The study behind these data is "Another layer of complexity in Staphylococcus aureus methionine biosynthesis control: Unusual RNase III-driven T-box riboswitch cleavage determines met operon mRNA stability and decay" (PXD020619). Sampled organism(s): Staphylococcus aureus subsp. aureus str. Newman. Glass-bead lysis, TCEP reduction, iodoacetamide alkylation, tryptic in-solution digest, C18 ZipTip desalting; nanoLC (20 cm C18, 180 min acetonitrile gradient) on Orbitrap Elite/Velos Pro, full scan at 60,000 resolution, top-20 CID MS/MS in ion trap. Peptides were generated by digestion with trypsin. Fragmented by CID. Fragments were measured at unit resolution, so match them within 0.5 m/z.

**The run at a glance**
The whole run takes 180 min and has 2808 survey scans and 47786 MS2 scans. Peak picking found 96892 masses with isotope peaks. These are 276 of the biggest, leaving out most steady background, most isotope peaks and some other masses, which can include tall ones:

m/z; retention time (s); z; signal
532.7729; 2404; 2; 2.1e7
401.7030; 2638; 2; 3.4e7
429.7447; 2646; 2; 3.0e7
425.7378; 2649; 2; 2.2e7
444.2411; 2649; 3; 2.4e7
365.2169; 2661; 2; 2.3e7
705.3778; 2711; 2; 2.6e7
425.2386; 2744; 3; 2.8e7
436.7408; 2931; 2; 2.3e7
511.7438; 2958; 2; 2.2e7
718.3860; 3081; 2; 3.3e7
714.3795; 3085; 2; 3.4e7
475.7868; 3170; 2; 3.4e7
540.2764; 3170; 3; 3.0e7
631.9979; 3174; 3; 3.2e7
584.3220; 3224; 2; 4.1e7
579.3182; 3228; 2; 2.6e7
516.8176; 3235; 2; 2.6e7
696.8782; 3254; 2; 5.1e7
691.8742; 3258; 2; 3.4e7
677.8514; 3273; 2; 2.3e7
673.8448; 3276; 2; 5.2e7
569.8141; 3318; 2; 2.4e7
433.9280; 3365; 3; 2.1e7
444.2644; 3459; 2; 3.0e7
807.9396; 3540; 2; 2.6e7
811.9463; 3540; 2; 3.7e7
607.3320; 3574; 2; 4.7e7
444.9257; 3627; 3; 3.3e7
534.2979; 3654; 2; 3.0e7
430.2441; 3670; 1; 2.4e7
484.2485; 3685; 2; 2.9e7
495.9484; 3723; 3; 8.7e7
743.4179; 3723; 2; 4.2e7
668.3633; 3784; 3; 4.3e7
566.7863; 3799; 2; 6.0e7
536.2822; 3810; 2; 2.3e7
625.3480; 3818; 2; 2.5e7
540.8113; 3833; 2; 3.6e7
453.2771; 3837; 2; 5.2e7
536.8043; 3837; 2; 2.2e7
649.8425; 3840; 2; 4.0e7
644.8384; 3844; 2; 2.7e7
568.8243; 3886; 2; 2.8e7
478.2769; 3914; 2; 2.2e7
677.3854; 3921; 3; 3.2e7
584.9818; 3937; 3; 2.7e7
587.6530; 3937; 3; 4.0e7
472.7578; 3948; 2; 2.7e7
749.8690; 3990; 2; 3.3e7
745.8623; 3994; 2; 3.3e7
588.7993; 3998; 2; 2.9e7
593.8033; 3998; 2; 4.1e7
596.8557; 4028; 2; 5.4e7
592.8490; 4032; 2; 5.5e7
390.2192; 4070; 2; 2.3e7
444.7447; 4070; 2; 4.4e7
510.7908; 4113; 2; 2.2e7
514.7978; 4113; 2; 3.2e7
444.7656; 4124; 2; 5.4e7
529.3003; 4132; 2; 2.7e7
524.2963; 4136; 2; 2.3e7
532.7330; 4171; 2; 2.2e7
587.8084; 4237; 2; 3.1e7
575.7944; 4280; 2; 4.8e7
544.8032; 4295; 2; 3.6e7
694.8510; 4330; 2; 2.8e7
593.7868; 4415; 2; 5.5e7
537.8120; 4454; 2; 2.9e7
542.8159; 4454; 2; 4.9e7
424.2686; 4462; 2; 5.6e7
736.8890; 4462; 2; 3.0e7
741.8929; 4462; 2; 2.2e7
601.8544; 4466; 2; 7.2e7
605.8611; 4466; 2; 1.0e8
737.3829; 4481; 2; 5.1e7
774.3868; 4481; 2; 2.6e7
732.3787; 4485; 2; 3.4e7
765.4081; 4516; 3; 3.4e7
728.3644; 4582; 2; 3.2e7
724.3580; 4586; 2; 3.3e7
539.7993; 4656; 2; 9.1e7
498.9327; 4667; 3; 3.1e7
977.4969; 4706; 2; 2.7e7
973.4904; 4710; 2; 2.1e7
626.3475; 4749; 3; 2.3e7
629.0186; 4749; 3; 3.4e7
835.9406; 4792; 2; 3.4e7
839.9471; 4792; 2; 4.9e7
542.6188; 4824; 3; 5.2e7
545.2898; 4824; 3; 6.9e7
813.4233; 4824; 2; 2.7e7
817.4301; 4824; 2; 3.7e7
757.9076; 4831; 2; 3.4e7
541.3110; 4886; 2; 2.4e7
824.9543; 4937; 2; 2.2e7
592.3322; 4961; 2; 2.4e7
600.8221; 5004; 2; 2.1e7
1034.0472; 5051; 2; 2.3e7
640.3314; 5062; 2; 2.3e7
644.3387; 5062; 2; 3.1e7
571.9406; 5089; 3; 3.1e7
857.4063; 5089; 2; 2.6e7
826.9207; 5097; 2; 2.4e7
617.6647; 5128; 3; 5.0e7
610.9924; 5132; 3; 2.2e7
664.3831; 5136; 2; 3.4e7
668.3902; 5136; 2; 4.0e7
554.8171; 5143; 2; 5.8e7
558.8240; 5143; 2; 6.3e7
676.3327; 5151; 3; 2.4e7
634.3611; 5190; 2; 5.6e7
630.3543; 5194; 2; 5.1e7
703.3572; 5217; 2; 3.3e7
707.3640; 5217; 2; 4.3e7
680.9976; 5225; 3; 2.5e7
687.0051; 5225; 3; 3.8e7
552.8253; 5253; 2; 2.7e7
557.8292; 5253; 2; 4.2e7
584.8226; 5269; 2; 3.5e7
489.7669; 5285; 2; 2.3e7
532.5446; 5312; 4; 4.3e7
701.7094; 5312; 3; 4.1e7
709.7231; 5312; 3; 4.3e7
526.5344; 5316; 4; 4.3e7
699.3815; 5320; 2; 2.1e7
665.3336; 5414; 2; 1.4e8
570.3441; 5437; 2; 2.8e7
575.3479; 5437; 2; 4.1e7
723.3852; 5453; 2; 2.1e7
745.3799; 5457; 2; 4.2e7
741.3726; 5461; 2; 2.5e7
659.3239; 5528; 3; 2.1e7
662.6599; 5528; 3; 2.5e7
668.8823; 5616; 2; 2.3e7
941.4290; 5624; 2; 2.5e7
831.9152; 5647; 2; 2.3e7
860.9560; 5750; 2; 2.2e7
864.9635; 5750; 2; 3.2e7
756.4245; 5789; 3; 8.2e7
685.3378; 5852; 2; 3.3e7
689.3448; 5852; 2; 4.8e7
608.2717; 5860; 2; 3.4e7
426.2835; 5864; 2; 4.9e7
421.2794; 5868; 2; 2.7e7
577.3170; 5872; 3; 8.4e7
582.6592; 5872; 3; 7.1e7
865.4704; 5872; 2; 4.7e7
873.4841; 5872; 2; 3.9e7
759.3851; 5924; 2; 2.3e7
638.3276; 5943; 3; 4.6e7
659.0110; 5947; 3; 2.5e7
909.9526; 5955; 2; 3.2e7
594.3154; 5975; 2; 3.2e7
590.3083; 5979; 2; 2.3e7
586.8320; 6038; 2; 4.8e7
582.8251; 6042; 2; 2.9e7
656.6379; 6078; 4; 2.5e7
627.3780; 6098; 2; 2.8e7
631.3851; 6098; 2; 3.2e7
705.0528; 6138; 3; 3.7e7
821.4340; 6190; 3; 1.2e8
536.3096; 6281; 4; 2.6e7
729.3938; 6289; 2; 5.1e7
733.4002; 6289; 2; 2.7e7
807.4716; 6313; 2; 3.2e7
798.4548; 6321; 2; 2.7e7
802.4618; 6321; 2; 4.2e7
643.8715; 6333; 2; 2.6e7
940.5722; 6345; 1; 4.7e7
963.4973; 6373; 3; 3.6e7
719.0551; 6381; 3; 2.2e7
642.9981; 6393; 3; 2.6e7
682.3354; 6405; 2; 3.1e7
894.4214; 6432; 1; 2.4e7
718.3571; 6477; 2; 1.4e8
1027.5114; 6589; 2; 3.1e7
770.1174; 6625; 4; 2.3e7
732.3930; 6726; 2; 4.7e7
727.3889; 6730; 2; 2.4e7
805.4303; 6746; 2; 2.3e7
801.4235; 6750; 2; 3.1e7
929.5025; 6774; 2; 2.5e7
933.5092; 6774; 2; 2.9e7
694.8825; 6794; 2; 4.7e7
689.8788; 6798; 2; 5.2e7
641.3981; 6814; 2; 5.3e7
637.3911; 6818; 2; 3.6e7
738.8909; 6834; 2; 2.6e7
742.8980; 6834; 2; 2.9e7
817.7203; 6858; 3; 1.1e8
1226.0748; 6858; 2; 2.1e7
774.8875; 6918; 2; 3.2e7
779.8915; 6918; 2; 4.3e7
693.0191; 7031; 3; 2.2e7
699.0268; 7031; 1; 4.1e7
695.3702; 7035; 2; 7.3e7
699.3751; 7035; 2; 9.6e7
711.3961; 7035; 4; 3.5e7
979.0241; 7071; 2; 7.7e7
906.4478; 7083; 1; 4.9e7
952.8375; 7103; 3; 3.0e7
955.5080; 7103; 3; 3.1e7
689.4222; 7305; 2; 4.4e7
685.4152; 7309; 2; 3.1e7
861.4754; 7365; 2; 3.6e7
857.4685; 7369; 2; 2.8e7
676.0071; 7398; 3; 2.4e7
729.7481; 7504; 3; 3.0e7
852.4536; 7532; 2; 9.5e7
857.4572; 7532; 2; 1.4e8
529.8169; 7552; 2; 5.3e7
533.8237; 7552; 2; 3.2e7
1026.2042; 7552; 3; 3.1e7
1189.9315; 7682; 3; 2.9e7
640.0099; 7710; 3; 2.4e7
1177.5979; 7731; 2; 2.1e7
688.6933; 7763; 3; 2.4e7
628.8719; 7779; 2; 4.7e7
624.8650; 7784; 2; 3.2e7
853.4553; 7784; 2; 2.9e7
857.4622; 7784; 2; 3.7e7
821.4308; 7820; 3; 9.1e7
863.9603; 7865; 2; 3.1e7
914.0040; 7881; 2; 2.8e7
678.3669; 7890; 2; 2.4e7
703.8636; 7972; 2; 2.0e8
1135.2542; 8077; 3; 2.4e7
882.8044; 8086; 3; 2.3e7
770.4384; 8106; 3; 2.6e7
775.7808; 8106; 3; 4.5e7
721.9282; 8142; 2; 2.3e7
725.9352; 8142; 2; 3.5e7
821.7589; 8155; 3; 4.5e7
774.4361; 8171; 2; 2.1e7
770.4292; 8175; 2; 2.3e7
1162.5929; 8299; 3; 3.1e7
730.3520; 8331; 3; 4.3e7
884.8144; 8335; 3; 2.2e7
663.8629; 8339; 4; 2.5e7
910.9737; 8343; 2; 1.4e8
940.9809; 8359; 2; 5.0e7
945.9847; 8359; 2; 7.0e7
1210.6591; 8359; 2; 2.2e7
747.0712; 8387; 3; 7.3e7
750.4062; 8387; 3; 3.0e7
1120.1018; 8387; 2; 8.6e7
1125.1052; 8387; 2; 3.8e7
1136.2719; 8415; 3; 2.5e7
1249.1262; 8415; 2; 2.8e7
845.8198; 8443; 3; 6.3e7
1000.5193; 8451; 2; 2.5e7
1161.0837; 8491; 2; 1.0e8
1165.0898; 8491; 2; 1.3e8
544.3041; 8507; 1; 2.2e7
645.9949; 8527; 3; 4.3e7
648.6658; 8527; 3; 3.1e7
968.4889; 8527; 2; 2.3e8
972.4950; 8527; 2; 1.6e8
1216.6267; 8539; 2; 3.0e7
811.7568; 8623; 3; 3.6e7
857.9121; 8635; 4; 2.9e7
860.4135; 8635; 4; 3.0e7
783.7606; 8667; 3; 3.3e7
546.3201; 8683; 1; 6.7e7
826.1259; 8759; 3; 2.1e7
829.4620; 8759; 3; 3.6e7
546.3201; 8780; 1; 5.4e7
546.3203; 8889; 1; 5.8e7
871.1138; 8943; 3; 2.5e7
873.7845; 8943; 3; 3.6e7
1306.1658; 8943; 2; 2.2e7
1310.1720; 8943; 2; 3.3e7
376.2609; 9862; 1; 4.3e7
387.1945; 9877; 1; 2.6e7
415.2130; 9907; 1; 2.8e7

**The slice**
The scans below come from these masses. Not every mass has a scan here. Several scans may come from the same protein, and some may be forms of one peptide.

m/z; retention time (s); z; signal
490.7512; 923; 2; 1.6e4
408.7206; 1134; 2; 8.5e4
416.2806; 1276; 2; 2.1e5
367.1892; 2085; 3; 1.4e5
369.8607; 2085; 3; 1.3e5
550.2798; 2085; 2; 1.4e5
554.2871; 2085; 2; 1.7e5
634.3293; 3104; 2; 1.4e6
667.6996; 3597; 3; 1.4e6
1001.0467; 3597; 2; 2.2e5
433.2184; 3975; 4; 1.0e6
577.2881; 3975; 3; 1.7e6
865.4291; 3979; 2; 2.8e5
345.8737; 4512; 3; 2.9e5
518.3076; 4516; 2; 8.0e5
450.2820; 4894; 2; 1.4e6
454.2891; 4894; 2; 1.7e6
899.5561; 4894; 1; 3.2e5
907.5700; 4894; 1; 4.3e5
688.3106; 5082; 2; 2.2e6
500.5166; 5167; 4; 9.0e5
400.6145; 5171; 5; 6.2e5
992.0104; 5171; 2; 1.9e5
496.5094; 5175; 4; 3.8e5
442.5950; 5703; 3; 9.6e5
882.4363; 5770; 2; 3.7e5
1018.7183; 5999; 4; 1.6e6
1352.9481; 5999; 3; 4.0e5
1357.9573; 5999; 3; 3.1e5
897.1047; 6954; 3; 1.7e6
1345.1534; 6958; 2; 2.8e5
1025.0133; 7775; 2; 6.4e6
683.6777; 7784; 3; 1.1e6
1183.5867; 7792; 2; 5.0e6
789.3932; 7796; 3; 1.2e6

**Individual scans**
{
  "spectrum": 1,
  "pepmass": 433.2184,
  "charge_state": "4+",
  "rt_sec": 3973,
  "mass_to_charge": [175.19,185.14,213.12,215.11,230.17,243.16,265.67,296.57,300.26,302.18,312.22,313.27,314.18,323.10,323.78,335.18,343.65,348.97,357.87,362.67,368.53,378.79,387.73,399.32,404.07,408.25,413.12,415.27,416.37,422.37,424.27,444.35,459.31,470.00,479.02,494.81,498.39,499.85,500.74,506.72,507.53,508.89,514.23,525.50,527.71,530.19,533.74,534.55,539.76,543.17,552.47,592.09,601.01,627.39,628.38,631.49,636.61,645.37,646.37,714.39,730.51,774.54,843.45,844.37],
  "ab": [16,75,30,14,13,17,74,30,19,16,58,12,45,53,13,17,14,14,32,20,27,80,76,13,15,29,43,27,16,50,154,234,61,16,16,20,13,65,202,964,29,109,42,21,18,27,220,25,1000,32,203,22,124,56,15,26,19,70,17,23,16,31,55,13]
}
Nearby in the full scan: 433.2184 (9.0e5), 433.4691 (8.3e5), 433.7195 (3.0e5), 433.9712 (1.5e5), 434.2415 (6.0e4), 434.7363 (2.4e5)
Peaks accounted for: b2 at 213.12 | y4++ at 265.67 | y2 at 312.22 | b6++ at 357.87 | y6++ at 387.73 | b7++ at 422.37 | y7++ at 444.35 | y3 at 459.31 | y12+++ at 506.72 | y8++ at 508.89 | y13+++ at 539.76 | y9++ at 552.47 | b10++ at 601.01 | y5 at 645.37 | y5 isotope at 646.37 | b6 at 714.39 | y6 at 774.54 | b7 at 843.45 | b7 isotope at 844.37
Shortlist:
* IVREESELEDAFHR | confident, 99%

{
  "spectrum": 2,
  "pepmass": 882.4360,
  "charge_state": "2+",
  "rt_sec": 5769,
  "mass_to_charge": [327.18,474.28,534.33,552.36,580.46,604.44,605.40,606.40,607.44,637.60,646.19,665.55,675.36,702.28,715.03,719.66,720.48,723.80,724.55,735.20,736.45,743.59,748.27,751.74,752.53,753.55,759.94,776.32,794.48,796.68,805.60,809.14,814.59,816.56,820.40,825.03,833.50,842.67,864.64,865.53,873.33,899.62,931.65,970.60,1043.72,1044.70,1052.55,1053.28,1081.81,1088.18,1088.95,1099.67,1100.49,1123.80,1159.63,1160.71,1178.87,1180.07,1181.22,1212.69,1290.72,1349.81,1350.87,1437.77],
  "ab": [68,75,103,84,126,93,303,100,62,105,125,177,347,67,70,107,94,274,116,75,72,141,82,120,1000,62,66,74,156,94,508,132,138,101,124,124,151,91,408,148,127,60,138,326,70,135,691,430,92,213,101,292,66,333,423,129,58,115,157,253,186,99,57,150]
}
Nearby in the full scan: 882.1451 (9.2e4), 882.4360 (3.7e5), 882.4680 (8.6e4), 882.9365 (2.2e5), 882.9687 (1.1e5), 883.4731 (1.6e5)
Peaks accounted for: y3 at 327.18 | y4 at 474.28 | b5-H2O at 534.33 | b5 at 552.36 | b10++ at 580.46 | y5 at 605.40 | y5 isotope at 606.40 | b6 at 665.55 | y11++ at 675.36 | y6-H2O at 702.28 | y12-H2O++ at 715.03 | b12++ at 719.66 | y13-H2O++ at 743.59 | y13++ at 752.53 | b7 at 794.48 | b14++ at 805.60 | y14++ at 809.14 | y7 at 833.50 | b8 at 931.65 | y8 at 970.60 | b9 at 1044.70 | y9 at 1099.67 | y9 isotope at 1100.49 | b10 at 1159.63 | b10 isotope at 1160.71 | y10 at 1212.69 | b11 at 1290.72 | y11 at 1349.81 | y11 isotope at 1350.87 | b12 at 1437.77
Shortlist:
* FIGPHLEHLDMFGDK[Label:13C(6)15N(2)] | confident, 99%

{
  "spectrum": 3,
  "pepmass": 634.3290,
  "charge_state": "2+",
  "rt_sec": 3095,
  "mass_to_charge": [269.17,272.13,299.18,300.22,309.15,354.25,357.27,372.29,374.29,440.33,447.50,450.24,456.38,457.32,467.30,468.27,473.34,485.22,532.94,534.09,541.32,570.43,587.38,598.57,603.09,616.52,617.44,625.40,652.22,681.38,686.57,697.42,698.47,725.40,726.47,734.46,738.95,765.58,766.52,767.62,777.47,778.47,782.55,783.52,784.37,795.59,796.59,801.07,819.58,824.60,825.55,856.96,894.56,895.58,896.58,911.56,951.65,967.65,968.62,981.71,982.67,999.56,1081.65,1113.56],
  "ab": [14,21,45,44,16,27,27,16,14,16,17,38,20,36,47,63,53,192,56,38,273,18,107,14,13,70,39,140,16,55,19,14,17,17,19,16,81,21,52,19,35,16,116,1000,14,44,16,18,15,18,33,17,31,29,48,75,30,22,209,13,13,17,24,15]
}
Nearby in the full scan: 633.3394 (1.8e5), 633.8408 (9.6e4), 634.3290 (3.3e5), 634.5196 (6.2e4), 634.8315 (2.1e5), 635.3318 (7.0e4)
Peaks accounted for: b3 at 300.22 | b4 at 357.27 | a5 at 457.32 | b5-H2O at 467.30 | b5-NH3 at 468.27 | y4 at 473.34 | b5 at 485.22 | y10++ at 541.32 | y5 at 587.38 | prec-H2O++ at 625.40 | b7 at 681.38 | y7-H2O at 765.58 | y7-NH3 at 766.52 | y7-NH3 isotope at 767.62 | b8-H2O at 777.47 | y7 at 783.52 | y7 isotope at 784.37 | b8 at 795.59 | b8 isotope at 796.59 | y8-NH3 at 894.56 | y8 at 911.56 | y9-NH3 at 951.65 | y9 at 968.62 | y10 at 1081.65
Shortlist:
* GEIGQPVNGFNK[Label:13C(6)15N(2)] | confident, 99%

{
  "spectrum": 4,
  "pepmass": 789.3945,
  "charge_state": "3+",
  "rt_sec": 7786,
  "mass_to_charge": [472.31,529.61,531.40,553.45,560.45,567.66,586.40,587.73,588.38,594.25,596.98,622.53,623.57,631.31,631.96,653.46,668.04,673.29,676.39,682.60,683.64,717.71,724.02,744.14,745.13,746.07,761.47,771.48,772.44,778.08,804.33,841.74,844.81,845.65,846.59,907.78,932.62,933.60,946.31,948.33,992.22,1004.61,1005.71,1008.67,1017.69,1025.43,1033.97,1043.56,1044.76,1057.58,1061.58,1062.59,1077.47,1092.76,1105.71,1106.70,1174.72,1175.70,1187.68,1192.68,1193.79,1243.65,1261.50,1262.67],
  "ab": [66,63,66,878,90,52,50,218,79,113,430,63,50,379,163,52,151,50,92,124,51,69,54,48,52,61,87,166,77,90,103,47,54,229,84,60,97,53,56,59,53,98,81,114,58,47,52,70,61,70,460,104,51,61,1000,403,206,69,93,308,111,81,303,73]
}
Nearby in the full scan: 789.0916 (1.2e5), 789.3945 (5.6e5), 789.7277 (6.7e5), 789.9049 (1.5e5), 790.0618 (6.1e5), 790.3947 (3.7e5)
Peaks accounted for: b5 at 472.31 | b11++ at 531.40 | y9++ at 553.45 | y5 at 567.66 | b12++ at 587.73 | y10++ at 596.98 | b13++ at 631.31 | y11++ at 653.46 | b7 at 676.39 | y6 at 682.60 | y6 isotope at 683.64 | b15++ at 761.47 | b8 at 804.33 | y7 at 845.65 | y7 isotope at 846.59 | b10 at 932.62 | b10 isotope at 933.60 | y17++ at 948.33 | y8 at 1008.67 | b11-H2O at 1043.56 | b11 at 1061.58 | b11 isotope at 1062.59 | y9 at 1105.71 | b12 or y10-H2O at 1174.72 | y10 at 1192.68 | y10 isotope at 1193.79 | b13-H2O at 1243.65 | b13 at 1261.50 | b13 isotope at 1262.67
Shortlist:
* LDAGDGFQGAEISPYYDSLLVK[Label:13C(6)15N(2)] | confident, 99%

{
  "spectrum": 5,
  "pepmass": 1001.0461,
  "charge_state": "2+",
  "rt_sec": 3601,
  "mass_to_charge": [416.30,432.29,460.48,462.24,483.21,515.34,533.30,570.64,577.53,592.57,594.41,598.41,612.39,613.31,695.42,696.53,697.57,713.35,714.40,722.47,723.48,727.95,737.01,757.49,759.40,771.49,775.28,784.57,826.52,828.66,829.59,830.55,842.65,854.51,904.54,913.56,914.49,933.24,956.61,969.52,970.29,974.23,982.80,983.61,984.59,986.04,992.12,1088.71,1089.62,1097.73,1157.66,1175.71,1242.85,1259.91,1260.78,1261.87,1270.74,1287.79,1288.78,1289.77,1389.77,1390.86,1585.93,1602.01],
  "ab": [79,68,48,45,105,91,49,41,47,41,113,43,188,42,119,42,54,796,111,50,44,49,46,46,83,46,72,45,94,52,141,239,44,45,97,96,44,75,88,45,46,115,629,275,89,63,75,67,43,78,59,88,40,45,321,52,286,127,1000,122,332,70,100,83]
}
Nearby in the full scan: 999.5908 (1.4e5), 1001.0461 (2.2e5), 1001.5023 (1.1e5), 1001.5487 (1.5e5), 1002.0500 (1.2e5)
Peaks accounted for: y4 at 416.30 | y5 at 515.34 | b5-H2O at 594.41 | y6-H2O at 598.41 | b5 at 612.39 | b5 isotope at 613.31 | y7-H2O or y13++ at 695.42 | y7 at 713.35 | y7 isotope at 714.40 | b6-H2O at 757.49 | y8 at 826.52 | b7 at 904.54 | y9 at 913.56 | y9 isotope at 914.49 | y10 at 984.59 | prec-H2O++ at 992.12 | b9 at 1088.71 | b9 isotope at 1089.62 | y11 at 1097.73 | b10-H2O at 1157.66 | b10 at 1175.71 | a11 at 1260.78 | b11-H2O at 1270.74 | b11 at 1288.78 | b11 isotope at 1289.77 | y13 at 1389.77 | y13 isotope at 1390.86 | b14 at 1585.93 | y15 at 1602.01
Shortlist:
* R[Label:13C(6)15N(4)]PK[Label:13C(6)15N(2)]PDYELASIPTVSSSK[Label:13C(6)15N(2)] | confident, 99%

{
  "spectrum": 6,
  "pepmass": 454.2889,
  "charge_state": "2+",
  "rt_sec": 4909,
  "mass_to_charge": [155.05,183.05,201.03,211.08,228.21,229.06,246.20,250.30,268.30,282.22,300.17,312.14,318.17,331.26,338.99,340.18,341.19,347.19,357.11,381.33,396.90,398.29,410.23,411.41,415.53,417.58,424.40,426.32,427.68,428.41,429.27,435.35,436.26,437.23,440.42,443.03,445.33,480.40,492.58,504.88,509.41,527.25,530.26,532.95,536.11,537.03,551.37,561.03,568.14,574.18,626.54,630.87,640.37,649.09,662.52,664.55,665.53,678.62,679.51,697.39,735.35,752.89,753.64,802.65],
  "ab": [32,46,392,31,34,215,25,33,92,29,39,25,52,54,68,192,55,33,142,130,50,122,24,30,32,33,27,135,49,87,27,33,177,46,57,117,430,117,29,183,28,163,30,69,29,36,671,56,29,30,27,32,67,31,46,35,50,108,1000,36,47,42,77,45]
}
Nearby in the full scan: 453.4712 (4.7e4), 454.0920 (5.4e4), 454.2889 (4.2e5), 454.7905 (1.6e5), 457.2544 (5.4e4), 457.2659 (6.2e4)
Peaks accounted for: y1 at 155.05 | a2 at 201.03 | b2-H2O at 211.08 | b2 at 229.06 | y2-H2O at 250.30 | y2 at 268.30 | b3-NH3 at 340.18 | b3 at 357.11 | y3 at 381.33 | b4-H2O at 410.23 | b4 at 428.41 | b4 isotope at 429.27 | prec-H2O++ at 445.33 | y4 at 480.40 | b5 at 527.25 | y5 at 551.37 | b6 at 640.37 | y6-NH3 at 662.52 | y6 at 679.51
Shortlist:
* DLQAVILK[Label:13C(6)15N(2)] | confident, 99%

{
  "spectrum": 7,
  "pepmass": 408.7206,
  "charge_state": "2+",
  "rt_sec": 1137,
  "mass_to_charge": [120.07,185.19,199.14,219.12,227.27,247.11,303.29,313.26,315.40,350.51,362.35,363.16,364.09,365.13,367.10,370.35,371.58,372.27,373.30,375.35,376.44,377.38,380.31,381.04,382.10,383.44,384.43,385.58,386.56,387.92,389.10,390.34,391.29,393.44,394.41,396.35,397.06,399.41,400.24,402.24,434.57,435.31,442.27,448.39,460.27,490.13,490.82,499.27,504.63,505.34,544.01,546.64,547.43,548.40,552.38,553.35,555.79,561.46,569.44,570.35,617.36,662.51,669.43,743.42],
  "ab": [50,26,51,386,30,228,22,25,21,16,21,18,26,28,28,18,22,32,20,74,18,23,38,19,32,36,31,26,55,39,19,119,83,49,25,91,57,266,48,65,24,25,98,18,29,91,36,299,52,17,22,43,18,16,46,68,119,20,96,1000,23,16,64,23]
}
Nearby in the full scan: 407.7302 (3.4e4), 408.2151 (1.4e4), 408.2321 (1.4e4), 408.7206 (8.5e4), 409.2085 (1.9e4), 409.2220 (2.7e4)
Peaks accounted for: a2 at 219.12 | b2 at 247.11 | y3 at 313.26 | b3 at 375.35 | b3 isotope at 376.44 | y4 at 442.27 | y5-H2O at 552.38 | y5-NH3 at 553.35 | y5 at 570.35 | y6 at 669.43
Shortlist:
* FVQESAK[Label:13C(6)15N(2)] | confident, 98%

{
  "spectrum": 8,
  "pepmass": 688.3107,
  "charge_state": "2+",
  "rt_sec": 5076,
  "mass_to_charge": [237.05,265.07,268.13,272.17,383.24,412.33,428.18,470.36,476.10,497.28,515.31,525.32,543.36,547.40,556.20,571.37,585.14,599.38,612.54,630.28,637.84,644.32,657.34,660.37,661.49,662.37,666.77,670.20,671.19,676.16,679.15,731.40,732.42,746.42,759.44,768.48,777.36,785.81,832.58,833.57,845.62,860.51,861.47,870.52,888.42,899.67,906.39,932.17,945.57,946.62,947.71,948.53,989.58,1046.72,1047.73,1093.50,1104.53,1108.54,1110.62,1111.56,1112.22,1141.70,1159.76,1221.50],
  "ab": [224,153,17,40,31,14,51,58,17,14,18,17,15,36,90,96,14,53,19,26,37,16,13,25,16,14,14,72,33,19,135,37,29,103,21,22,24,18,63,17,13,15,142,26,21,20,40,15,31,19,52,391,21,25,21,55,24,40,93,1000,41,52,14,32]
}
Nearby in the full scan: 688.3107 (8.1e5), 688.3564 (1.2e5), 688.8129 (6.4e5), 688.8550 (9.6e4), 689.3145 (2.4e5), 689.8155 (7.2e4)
Peaks accounted for: a2 at 237.05 | b2 at 265.07 | y3 at 383.24 | b3 at 428.18 | y4 at 470.36 | y9++ at 556.20 | y5 at 599.38 | b5 at 630.28 | y10++ at 637.84 | prec-H2O++ at 679.15 | y6 at 746.42 | b6-H2O at 759.44 | b6 at 777.36 | y7 at 861.47 | b7-H2O at 888.42 | b7 at 906.39 | y8 at 948.53 | y9-H2O at 1093.50 | b9 at 1108.54 | y9 at 1111.56 | b10 at 1221.50
Shortlist:
* TYYSDFESDIK[Label:13C(6)15N(2)] | confident, 99%

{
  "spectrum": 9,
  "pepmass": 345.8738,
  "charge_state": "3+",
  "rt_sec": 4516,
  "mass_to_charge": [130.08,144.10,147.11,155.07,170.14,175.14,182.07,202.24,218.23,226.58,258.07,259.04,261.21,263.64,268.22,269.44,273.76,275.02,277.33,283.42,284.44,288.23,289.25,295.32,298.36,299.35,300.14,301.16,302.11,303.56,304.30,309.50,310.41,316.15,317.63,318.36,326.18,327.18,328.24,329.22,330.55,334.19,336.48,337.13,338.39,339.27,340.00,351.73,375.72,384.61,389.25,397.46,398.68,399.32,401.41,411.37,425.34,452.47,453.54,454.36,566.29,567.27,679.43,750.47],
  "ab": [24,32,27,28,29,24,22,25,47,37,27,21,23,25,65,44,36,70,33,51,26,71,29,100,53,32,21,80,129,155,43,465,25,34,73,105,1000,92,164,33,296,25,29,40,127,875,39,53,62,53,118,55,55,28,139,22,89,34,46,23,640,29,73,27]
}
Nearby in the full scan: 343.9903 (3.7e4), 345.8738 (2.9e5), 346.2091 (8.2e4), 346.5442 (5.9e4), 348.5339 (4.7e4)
Peaks accounted for: y1 at 155.07 | y2 at 268.22 | b3 at 334.19 | y3 at 339.27 | y7++ at 425.34 | y4 at 452.47 | b5-H2O at 566.29 | b5-H2O isotope at 567.27
Shortlist:
* EGFHILAIK[Label:13C(6)15N(2)] | confident, 99%

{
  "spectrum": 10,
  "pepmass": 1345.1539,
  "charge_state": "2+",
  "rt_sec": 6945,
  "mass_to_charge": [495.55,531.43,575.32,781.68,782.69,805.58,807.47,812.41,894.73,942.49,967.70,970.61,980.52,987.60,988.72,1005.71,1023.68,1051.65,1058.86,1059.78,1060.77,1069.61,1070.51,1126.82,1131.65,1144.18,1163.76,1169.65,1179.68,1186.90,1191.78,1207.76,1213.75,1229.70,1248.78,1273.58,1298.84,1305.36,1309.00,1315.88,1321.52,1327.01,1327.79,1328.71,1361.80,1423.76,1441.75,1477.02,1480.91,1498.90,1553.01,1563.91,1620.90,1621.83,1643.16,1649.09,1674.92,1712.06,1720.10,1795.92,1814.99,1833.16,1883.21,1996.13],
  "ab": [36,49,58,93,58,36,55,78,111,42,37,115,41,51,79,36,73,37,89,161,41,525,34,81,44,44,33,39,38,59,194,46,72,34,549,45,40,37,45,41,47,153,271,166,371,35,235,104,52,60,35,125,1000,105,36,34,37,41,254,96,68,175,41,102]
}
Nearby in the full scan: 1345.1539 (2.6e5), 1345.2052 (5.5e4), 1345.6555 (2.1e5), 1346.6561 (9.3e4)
Peaks accounted for: y4 at 531.43 | y6 at 807.47 | y7 at 894.73 | b8 at 970.61 | y8-H2O at 1005.71 | y8 at 1023.68 | b9-H2O at 1051.65 | b9 at 1069.61 | b9 isotope at 1070.51 | b10 at 1126.82 | y10 at 1191.78 | b11 at 1213.75 | y11 at 1248.78 | y12 at 1361.80 | b13-H2O at 1423.76 | b13 at 1441.75 | y13 at 1477.02 | b14-H2O at 1480.91 | b14 at 1498.90 | y14 at 1563.91 | y15 at 1620.90 | y15 isotope at 1621.83 | y16 at 1720.10 | b17 at 1795.92 | y17-H2O at 1814.99 | y17 at 1833.16 | y18 at 1996.13
Shortlist:
* YKADESYLVGSDLGPAESYLNIER | confident, 99%

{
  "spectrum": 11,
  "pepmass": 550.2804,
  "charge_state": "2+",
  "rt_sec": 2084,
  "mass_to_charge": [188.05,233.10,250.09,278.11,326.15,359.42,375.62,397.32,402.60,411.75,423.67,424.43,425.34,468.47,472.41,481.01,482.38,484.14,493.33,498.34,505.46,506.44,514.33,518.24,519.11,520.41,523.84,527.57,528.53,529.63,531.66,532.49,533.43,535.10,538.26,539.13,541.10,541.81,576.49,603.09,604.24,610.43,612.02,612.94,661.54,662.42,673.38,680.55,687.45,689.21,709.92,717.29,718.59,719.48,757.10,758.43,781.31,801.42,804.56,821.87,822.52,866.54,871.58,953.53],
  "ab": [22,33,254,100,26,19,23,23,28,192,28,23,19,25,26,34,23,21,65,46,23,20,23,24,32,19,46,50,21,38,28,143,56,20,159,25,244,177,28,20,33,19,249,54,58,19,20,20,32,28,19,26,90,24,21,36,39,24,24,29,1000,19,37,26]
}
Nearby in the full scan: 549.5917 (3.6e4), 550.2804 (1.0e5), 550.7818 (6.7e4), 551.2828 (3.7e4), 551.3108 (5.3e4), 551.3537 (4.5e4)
Peaks accounted for: a2 at 250.09 | b2 at 278.11 | y3 at 397.32 | y7++ at 411.75 | prec-H2O++ at 541.10 | b5 at 604.24 | y7-H2O at 804.56 | y7 at 822.52 | b8 at 953.53
Shortlist:
* NYPDNVIHK | confident, 98%

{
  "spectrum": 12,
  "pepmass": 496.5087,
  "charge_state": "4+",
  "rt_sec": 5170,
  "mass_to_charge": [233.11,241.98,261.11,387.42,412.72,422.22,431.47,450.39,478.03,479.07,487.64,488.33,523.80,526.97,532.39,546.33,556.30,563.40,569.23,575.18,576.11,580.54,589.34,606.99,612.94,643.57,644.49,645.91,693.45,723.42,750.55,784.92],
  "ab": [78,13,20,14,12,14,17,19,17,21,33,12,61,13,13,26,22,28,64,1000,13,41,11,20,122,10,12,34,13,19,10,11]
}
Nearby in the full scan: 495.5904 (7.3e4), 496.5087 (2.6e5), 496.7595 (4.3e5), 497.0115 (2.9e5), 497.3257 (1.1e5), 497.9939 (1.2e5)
Peaks accounted for: a2 at 233.11 | y13+++ at 523.80 | y5 at 546.33 | y14+++ at 556.30 | y15+++ at 575.18 | b10++ at 580.54 | y16+++ or b16+++ at 612.94 | b11++ at 645.91
Shortlist:
* FIGPHLEHLDMFGDKVK | confident, 99%

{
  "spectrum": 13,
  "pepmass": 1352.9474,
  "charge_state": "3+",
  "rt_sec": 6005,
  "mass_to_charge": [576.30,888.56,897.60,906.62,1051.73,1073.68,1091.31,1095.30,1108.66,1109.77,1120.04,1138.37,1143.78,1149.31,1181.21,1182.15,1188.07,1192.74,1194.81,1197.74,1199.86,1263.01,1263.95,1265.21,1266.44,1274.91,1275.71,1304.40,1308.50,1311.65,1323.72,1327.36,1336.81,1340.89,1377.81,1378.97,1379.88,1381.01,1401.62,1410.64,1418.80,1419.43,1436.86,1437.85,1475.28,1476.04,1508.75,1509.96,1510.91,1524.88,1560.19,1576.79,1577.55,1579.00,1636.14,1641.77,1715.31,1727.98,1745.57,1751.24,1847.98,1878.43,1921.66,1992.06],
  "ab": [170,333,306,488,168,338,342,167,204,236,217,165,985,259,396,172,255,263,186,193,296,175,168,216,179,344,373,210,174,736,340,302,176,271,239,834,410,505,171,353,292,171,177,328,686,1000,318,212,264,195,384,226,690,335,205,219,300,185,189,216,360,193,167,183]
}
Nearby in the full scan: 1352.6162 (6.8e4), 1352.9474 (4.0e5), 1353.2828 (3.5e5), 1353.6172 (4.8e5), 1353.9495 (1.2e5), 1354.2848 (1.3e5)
Peaks accounted for: y31+++ at 1181.21 | b21++ at 1274.91 | y13 at 1377.81 | b25-H2O++ or b12 at 1436.86 | y14 at 1508.75
Shortlist:
* TYYSDFESDIKSPNTEIYQHEMPGGQYSNLSQQAK via the M+1 peak | doubtful, 20%
* TYYSDFESDIKSPN[Deamidated]TEIYQHEMPGGQYSNLSQQAK | doubtful, 10%
* other | leaning, 70%

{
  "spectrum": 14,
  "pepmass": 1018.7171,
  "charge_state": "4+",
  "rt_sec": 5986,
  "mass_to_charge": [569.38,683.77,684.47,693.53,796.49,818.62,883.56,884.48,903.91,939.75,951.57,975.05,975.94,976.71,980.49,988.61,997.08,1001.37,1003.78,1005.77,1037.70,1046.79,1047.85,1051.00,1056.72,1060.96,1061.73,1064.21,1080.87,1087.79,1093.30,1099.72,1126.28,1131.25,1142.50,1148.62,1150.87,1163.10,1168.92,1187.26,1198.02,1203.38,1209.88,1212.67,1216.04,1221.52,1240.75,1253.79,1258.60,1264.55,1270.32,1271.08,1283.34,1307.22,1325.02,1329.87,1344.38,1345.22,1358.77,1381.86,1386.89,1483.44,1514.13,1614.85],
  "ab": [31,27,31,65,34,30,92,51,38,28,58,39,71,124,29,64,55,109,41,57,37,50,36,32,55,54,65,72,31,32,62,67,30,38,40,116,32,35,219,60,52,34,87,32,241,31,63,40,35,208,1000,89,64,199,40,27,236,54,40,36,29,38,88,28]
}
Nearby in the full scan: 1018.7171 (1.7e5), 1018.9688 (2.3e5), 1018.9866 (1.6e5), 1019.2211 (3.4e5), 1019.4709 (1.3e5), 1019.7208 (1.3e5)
Peaks accounted for: y5 at 569.38 | y7 at 796.49 | y8 at 883.56 | y8 isotope at 884.48 | y18++ at 1037.70 | y30+++ at 1148.62 | b30+++ at 1168.92 | y32+++ at 1216.04 | b10 at 1221.52 | y33+++ or b21-NH3++ at 1270.32 | b22++ at 1344.38 | b26++ at 1514.13
Shortlist:
* TYYSDFESDIK[Label:13C(6)15N(2)]SPNTEIYQHEMPGGQYSNLSQQAK[Label:13C(6)15N(2)] | fairly confident, 90%

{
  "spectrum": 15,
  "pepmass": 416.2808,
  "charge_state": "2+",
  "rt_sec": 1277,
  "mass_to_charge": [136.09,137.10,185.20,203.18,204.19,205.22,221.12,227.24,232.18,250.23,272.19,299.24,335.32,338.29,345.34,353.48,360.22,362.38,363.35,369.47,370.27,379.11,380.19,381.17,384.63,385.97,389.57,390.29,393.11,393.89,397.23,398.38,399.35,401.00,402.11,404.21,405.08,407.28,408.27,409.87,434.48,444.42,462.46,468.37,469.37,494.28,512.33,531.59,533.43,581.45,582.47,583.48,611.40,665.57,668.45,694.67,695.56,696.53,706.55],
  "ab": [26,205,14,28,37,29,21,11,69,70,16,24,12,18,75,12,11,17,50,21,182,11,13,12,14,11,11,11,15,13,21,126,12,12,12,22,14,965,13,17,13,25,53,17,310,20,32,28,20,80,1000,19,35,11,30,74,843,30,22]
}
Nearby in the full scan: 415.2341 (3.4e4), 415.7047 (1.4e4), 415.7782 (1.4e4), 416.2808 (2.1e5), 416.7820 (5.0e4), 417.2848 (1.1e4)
Peaks accounted for: b2-H2O at 232.18 | b2 at 250.23 | y2 at 299.24 | b3-H2O at 345.34 | b3 at 363.35 | y3 at 370.27 | prec-H2O++ at 407.28 | b4-H2O at 444.42 | b4 at 462.46 | y4 at 469.37 | y5 at 582.47 | y5 isotope at 583.48 | y6 at 695.56 | y6 isotope at 696.53
Shortlist:
* K[Label:13C(6)15N(2)]LLVANR[Label:13C(6)15N(4)] | confident, 99%

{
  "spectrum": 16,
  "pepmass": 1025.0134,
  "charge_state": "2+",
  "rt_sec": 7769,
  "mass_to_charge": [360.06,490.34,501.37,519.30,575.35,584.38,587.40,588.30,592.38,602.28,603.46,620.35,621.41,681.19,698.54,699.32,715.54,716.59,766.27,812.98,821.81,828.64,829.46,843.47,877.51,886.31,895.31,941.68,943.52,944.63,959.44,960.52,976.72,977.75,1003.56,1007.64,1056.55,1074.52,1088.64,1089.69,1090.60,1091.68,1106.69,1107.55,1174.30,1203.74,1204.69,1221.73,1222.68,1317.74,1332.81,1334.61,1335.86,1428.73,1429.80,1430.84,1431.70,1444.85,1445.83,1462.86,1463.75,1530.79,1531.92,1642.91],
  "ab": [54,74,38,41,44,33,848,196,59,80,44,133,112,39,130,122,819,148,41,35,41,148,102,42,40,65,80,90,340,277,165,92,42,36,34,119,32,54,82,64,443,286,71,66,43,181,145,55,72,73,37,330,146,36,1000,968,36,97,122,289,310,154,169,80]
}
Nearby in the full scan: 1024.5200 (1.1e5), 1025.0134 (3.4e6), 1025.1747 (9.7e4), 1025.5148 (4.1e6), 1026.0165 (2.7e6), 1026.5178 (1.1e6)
Peaks accounted for: y4 at 490.34 | b4-H2O at 501.37 | b4 at 519.30 | y5 at 587.40 | y5 isotope at 588.30 | a5 at 592.38 | b5-H2O or y10++ at 602.28 | b5 at 620.35 | y6-NH3 at 698.54 | y6 or y12++ at 715.54 | y13++ at 766.27 | y7 at 828.64 | y7 isotope at 829.46 | y15++ at 895.31 | b8-H2O at 941.68 | y8 at 943.52 | b8 at 959.44 | b8 isotope at 960.52 | b9-H2O at 1088.64 | b9-H2O isotope at 1089.69 | y9 at 1090.60 | y9 isotope at 1091.68 | b9 at 1106.69 | y10 at 1203.74 | y10 isotope at 1204.69 | b10 at 1221.73 | y11 at 1332.81 | b11 at 1334.61 | y12 at 1429.80 | y12 isotope at 1430.84 | b12-H2O at 1444.85 | b12-NH3 at 1445.83 | b12 at 1462.86 | b12 isotope at 1463.75 | y13 at 1530.79 | a13 at 1531.92 | y14-NH3 at 1642.91
Shortlist:
* FIEETPELFDIQPSLDR | confident, 99%

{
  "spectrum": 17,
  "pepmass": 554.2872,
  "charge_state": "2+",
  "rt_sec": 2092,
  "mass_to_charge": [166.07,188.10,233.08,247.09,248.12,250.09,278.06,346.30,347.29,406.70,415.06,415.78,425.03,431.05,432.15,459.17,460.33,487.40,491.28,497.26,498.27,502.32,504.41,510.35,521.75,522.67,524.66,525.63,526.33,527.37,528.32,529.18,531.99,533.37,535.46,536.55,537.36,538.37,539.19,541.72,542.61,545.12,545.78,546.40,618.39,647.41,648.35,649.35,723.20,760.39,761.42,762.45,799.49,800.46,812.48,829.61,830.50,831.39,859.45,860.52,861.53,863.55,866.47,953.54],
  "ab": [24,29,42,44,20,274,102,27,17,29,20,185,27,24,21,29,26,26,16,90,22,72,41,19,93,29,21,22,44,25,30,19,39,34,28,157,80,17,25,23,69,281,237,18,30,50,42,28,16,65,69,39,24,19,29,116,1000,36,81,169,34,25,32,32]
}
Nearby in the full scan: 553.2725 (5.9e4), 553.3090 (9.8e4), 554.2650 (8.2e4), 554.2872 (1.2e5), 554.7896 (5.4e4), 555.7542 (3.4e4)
Relative to scan 11, this peptide measures about 8.01 Da heavier. Shared peaks include scan 11's b2 and b8. Moved by the same mass, divided by the ion's charge: that scan's y7 to 830.50, y7++ to 415.78.
Peaks accounted for: a2 at 250.09 | b2 at 278.06 | y7++ at 415.78 | y4-NH3 at 487.40 | y8++ at 497.26 | y4 at 504.41 | prec-H2O++ at 545.12 | y5 at 618.39 | b7-NH3 at 799.49 | y7-H2O at 812.48 | y7 at 830.50 | y7 isotope at 831.39 | b8 at 953.54
Shortlist:
* NYPDNVIHK[Label:13C(6)15N(2)] | confident, 98%

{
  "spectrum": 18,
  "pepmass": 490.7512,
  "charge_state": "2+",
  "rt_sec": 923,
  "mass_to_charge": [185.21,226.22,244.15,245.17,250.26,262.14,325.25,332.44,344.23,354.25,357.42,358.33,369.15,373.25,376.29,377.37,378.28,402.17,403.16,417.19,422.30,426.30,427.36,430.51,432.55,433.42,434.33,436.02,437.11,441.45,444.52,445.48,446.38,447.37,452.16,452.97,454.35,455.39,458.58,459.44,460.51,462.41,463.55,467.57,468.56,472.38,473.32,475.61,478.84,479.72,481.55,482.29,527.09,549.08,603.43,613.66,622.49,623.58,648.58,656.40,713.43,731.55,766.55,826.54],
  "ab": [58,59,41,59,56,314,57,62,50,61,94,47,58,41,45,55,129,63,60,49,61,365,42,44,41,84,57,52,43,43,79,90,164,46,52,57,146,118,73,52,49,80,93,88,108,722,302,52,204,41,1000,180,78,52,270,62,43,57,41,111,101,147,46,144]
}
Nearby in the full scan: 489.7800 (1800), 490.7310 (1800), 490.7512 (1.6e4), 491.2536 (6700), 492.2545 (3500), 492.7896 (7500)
Peaks accounted for: y3 at 325.25 | b6++ at 357.42 | y4 at 454.35 | prec-H2O++ at 481.55 | b5 at 656.40 | b6 at 713.43 | b7 at 826.54
Shortlist:
* R[Label:13C(6)15N(4)]C[Carbamidomethyl]AEEGIK[Label:13C(6)15N(2)] | doubtful, 30%
* other | leaning, 70%

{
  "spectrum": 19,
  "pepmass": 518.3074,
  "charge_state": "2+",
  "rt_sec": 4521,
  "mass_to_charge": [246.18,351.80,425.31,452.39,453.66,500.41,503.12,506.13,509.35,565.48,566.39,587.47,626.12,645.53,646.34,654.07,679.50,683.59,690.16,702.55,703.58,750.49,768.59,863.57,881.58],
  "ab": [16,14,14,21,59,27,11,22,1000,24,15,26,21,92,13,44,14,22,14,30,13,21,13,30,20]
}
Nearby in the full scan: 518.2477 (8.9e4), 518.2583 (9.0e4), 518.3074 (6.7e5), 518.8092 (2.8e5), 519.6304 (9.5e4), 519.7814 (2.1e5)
Peaks accounted for: y4 at 452.39 | prec-H2O++ at 509.35 | y5 at 565.48 | y6 at 702.55 | y6 isotope at 703.58 | b7-H2O at 750.49 | b8-H2O at 863.57 | b8 at 881.58
Shortlist:
* EGFHILAIK[Label:13C(6)15N(2)] | confident, 99%

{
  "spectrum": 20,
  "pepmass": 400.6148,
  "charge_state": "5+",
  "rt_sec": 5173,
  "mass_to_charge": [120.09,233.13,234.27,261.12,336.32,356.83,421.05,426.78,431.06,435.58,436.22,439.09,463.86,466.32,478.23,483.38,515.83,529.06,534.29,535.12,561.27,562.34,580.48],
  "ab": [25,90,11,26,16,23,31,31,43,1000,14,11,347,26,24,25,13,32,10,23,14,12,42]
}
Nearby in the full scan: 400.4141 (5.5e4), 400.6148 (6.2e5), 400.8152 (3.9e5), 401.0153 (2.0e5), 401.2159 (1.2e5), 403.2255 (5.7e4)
Peaks accounted for: a2 at 233.13 | b2 at 261.12 | b8++ at 466.32 | y8++ at 478.23 | y12+++ at 483.38 | y13+++ at 529.06
Shortlist:
* FIGPHLEHLDMFGDK[Label:13C(6)15N(2)]VK[Label:13C(6)15N(2)] | confident, 99%

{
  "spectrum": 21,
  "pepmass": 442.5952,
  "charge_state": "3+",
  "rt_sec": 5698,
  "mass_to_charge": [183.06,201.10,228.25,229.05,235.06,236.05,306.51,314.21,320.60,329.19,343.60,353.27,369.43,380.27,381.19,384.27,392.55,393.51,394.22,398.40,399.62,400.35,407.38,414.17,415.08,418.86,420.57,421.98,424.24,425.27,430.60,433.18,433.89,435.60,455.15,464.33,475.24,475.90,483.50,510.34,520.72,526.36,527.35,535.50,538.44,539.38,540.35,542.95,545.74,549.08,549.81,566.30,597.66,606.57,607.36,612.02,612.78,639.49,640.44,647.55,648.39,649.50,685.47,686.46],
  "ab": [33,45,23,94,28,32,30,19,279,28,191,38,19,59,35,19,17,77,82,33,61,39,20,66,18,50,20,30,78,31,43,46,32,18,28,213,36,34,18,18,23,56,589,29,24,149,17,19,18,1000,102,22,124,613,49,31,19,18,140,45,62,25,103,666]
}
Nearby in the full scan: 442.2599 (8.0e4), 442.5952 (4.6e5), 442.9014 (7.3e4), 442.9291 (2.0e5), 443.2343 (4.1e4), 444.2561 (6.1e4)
Peaks accounted for: none made
Shortlist: no confident match

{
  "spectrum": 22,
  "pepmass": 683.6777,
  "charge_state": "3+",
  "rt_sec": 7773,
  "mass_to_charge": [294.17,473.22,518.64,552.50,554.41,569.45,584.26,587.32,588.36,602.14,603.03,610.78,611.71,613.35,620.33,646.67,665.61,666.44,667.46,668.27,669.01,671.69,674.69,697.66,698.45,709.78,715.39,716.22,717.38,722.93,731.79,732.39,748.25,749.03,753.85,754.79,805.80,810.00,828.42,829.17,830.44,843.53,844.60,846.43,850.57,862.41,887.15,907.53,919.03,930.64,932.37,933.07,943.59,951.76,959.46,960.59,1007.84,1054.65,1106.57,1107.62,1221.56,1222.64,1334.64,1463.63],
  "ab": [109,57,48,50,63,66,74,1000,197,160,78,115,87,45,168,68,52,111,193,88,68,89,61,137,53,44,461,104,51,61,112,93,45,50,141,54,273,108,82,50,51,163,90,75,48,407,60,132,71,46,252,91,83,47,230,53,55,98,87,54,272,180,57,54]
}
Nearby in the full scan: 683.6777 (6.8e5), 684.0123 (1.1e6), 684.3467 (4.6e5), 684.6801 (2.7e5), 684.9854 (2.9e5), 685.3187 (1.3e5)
The same neutral mass as scan 16, at another charge and at about the same time. Shared peaks include that scan's b5, b8, b9, b10, b11, y5, y7 and y8.
Peaks accounted for: y5++ at 294.17 | y4-NH3 at 473.22 | y5 at 587.32 | y5 isotope at 588.36 | b5 at 620.33 | y6 at 715.39 | y6 isotope at 716.22 | b6 at 717.38 | b12-H2O++ at 722.93 | b12++ at 731.79 | y7 at 828.42 | y14++ at 830.44 | b7 at 846.43 | y8 at 943.59 | y16++ at 951.76 | b8 at 959.46 | b8 isotope at 960.59 | b9 at 1106.57 | b9 isotope at 1107.62 | b10 at 1221.56 | b10 isotope at 1222.64 | b11 at 1334.64
Shortlist:
* FIEETPELFDIQPSLDR | confident, 99%

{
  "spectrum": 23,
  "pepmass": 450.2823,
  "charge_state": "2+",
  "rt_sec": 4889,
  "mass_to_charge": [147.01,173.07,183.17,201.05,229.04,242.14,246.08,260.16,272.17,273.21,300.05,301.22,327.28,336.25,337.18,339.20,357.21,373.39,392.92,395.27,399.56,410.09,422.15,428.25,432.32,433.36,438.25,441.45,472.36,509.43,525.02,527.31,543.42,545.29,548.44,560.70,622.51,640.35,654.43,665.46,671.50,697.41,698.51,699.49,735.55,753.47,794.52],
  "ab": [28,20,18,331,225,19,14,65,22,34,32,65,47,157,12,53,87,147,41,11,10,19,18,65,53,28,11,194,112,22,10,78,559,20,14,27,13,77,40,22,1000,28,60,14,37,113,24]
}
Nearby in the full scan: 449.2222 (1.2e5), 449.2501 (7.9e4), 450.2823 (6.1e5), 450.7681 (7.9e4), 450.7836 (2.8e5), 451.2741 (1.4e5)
Against scan 6, the neutral mass is about 8.01 Da lighter. Recurring here: that scan's b2, b3, b4, b5 and b6. Shifted by that mass: scan 6's y1 to 147.01, y2 to 260.16, y3 to 373.39, y4 to 472.36, y5 to 543.42.
Peaks accounted for: y1 at 147.01 | a2 at 201.05 | b2 at 229.04 | y2 at 260.16 | y5++ at 272.17 | y6++ at 336.25 | b3-H2O at 339.20 | b3 at 357.21 | y3 at 373.39 | y7++ at 392.92 | b4 at 428.25 | prec-H2O++ at 441.45 | y4 at 472.36 | b5-H2O at 509.43 | b5 at 527.31 | y5 at 543.42 | b6 at 640.35 | y6-NH3 at 654.43 | y6 at 671.50 | b7-H2O at 735.55 | b7 at 753.47
Shortlist:
* DLQAVILK | confident, 99%

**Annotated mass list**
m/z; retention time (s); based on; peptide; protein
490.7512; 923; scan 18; R[Label:13C(6)15N(4)]C[Carbamidomethyl]AEEGIK[Label:13C(6)15N(2)] (only a guess); pycA, if the peptide is right
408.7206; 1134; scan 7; FVQESAK[Label:13C(6)15N(2)]; pycA
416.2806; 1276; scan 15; K[Label:13C(6)15N(2)]LLVANR[Label:13C(6)15N(4)]; pycA
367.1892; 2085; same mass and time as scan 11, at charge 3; NYPDNVIHK; pycA
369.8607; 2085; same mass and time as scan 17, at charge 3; NYPDNVIHK[Label:13C(6)15N(2)]; pycA
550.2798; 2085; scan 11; NYPDNVIHK; pycA
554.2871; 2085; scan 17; NYPDNVIHK[Label:13C(6)15N(2)]; pycA
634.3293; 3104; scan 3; GEIGQPVNGFNK[Label:13C(6)15N(2)]; pycA
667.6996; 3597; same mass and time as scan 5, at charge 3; R[Label:13C(6)15N(4)]PK[Label:13C(6)15N(2)]PDYELASIPTVSSSK[Label:13C(6)15N(2)]; pycA
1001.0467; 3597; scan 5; R[Label:13C(6)15N(4)]PK[Label:13C(6)15N(2)]PDYELASIPTVSSSK[Label:13C(6)15N(2)]; pycA
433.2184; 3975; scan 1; IVREESELEDAFHR; pycA
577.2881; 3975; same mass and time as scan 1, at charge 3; IVREESELEDAFHR; pycA
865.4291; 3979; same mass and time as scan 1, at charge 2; IVREESELEDAFHR; pycA
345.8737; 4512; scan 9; EGFHILAIK[Label:13C(6)15N(2)]; pycA
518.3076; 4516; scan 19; EGFHILAIK[Label:13C(6)15N(2)]; pycA
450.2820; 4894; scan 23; DLQAVILK; pycA
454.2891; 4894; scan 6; DLQAVILK[Label:13C(6)15N(2)]; pycA
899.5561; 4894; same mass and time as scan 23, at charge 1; DLQAVILK; pycA
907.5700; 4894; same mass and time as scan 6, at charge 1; DLQAVILK[Label:13C(6)15N(2)]; pycA
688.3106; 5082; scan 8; TYYSDFESDIK[Label:13C(6)15N(2)]; pycA
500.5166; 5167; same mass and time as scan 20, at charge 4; FIGPHLEHLDMFGDK[Label:13C(6)15N(2)]VK[Label:13C(6)15N(2)]; pycA
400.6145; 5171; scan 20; FIGPHLEHLDMFGDK[Label:13C(6)15N(2)]VK[Label:13C(6)15N(2)]; pycA
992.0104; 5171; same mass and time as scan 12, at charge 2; FIGPHLEHLDMFGDKVK; pycA
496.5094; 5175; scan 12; FIGPHLEHLDMFGDKVK; pycA
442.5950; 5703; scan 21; unassigned; -
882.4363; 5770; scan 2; FIGPHLEHLDMFGDK[Label:13C(6)15N(2)]; pycA
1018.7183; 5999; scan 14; TYYSDFESDIK[Label:13C(6)15N(2)]SPNTEIYQHEMPGGQYSNLSQQAK[Label:13C(6)15N(2)]; pycA
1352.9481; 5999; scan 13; TYYSDFESDIKSPNTEIYQHEMPGGQYSNLSQQAK via the M+1 peak (only a guess); pycA, if the peptide is right
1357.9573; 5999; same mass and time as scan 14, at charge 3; TYYSDFESDIK[Label:13C(6)15N(2)]SPNTEIYQHEMPGGQYSNLSQQAK[Label:13C(6)15N(2)]; pycA
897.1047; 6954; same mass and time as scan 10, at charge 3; YKADESYLVGSDLGPAESYLNIER; pycA
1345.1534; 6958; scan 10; YKADESYLVGSDLGPAESYLNIER; pycA
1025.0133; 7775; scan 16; FIEETPELFDIQPSLDR; pycA
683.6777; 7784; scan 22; FIEETPELFDIQPSLDR; pycA
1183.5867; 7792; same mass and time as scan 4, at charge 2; LDAGDGFQGAEISPYYDSLLVK[Label:13C(6)15N(2)]; pycA
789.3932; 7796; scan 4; LDAGDGFQGAEISPYYDSLLVK[Label:13C(6)15N(2)]; pycA

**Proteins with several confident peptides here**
- Scans 1, 2, 3, 4, 5, 6, 7, 8, 9, 10, 11, 12, 14, 15, 16, 17, 19, 20, 22 and 23: 15 peptides of Pyruvate carboxylase (pycA, A0A0H3JRU9). These scans cover residues 6-12, 45-68, 105-121, 173-186, 376-397, 449-465, 487-504, 623-638, 704-712, 813-847 and 918-937 of its 1150 residues. Scans 13 and 18 may belong here too.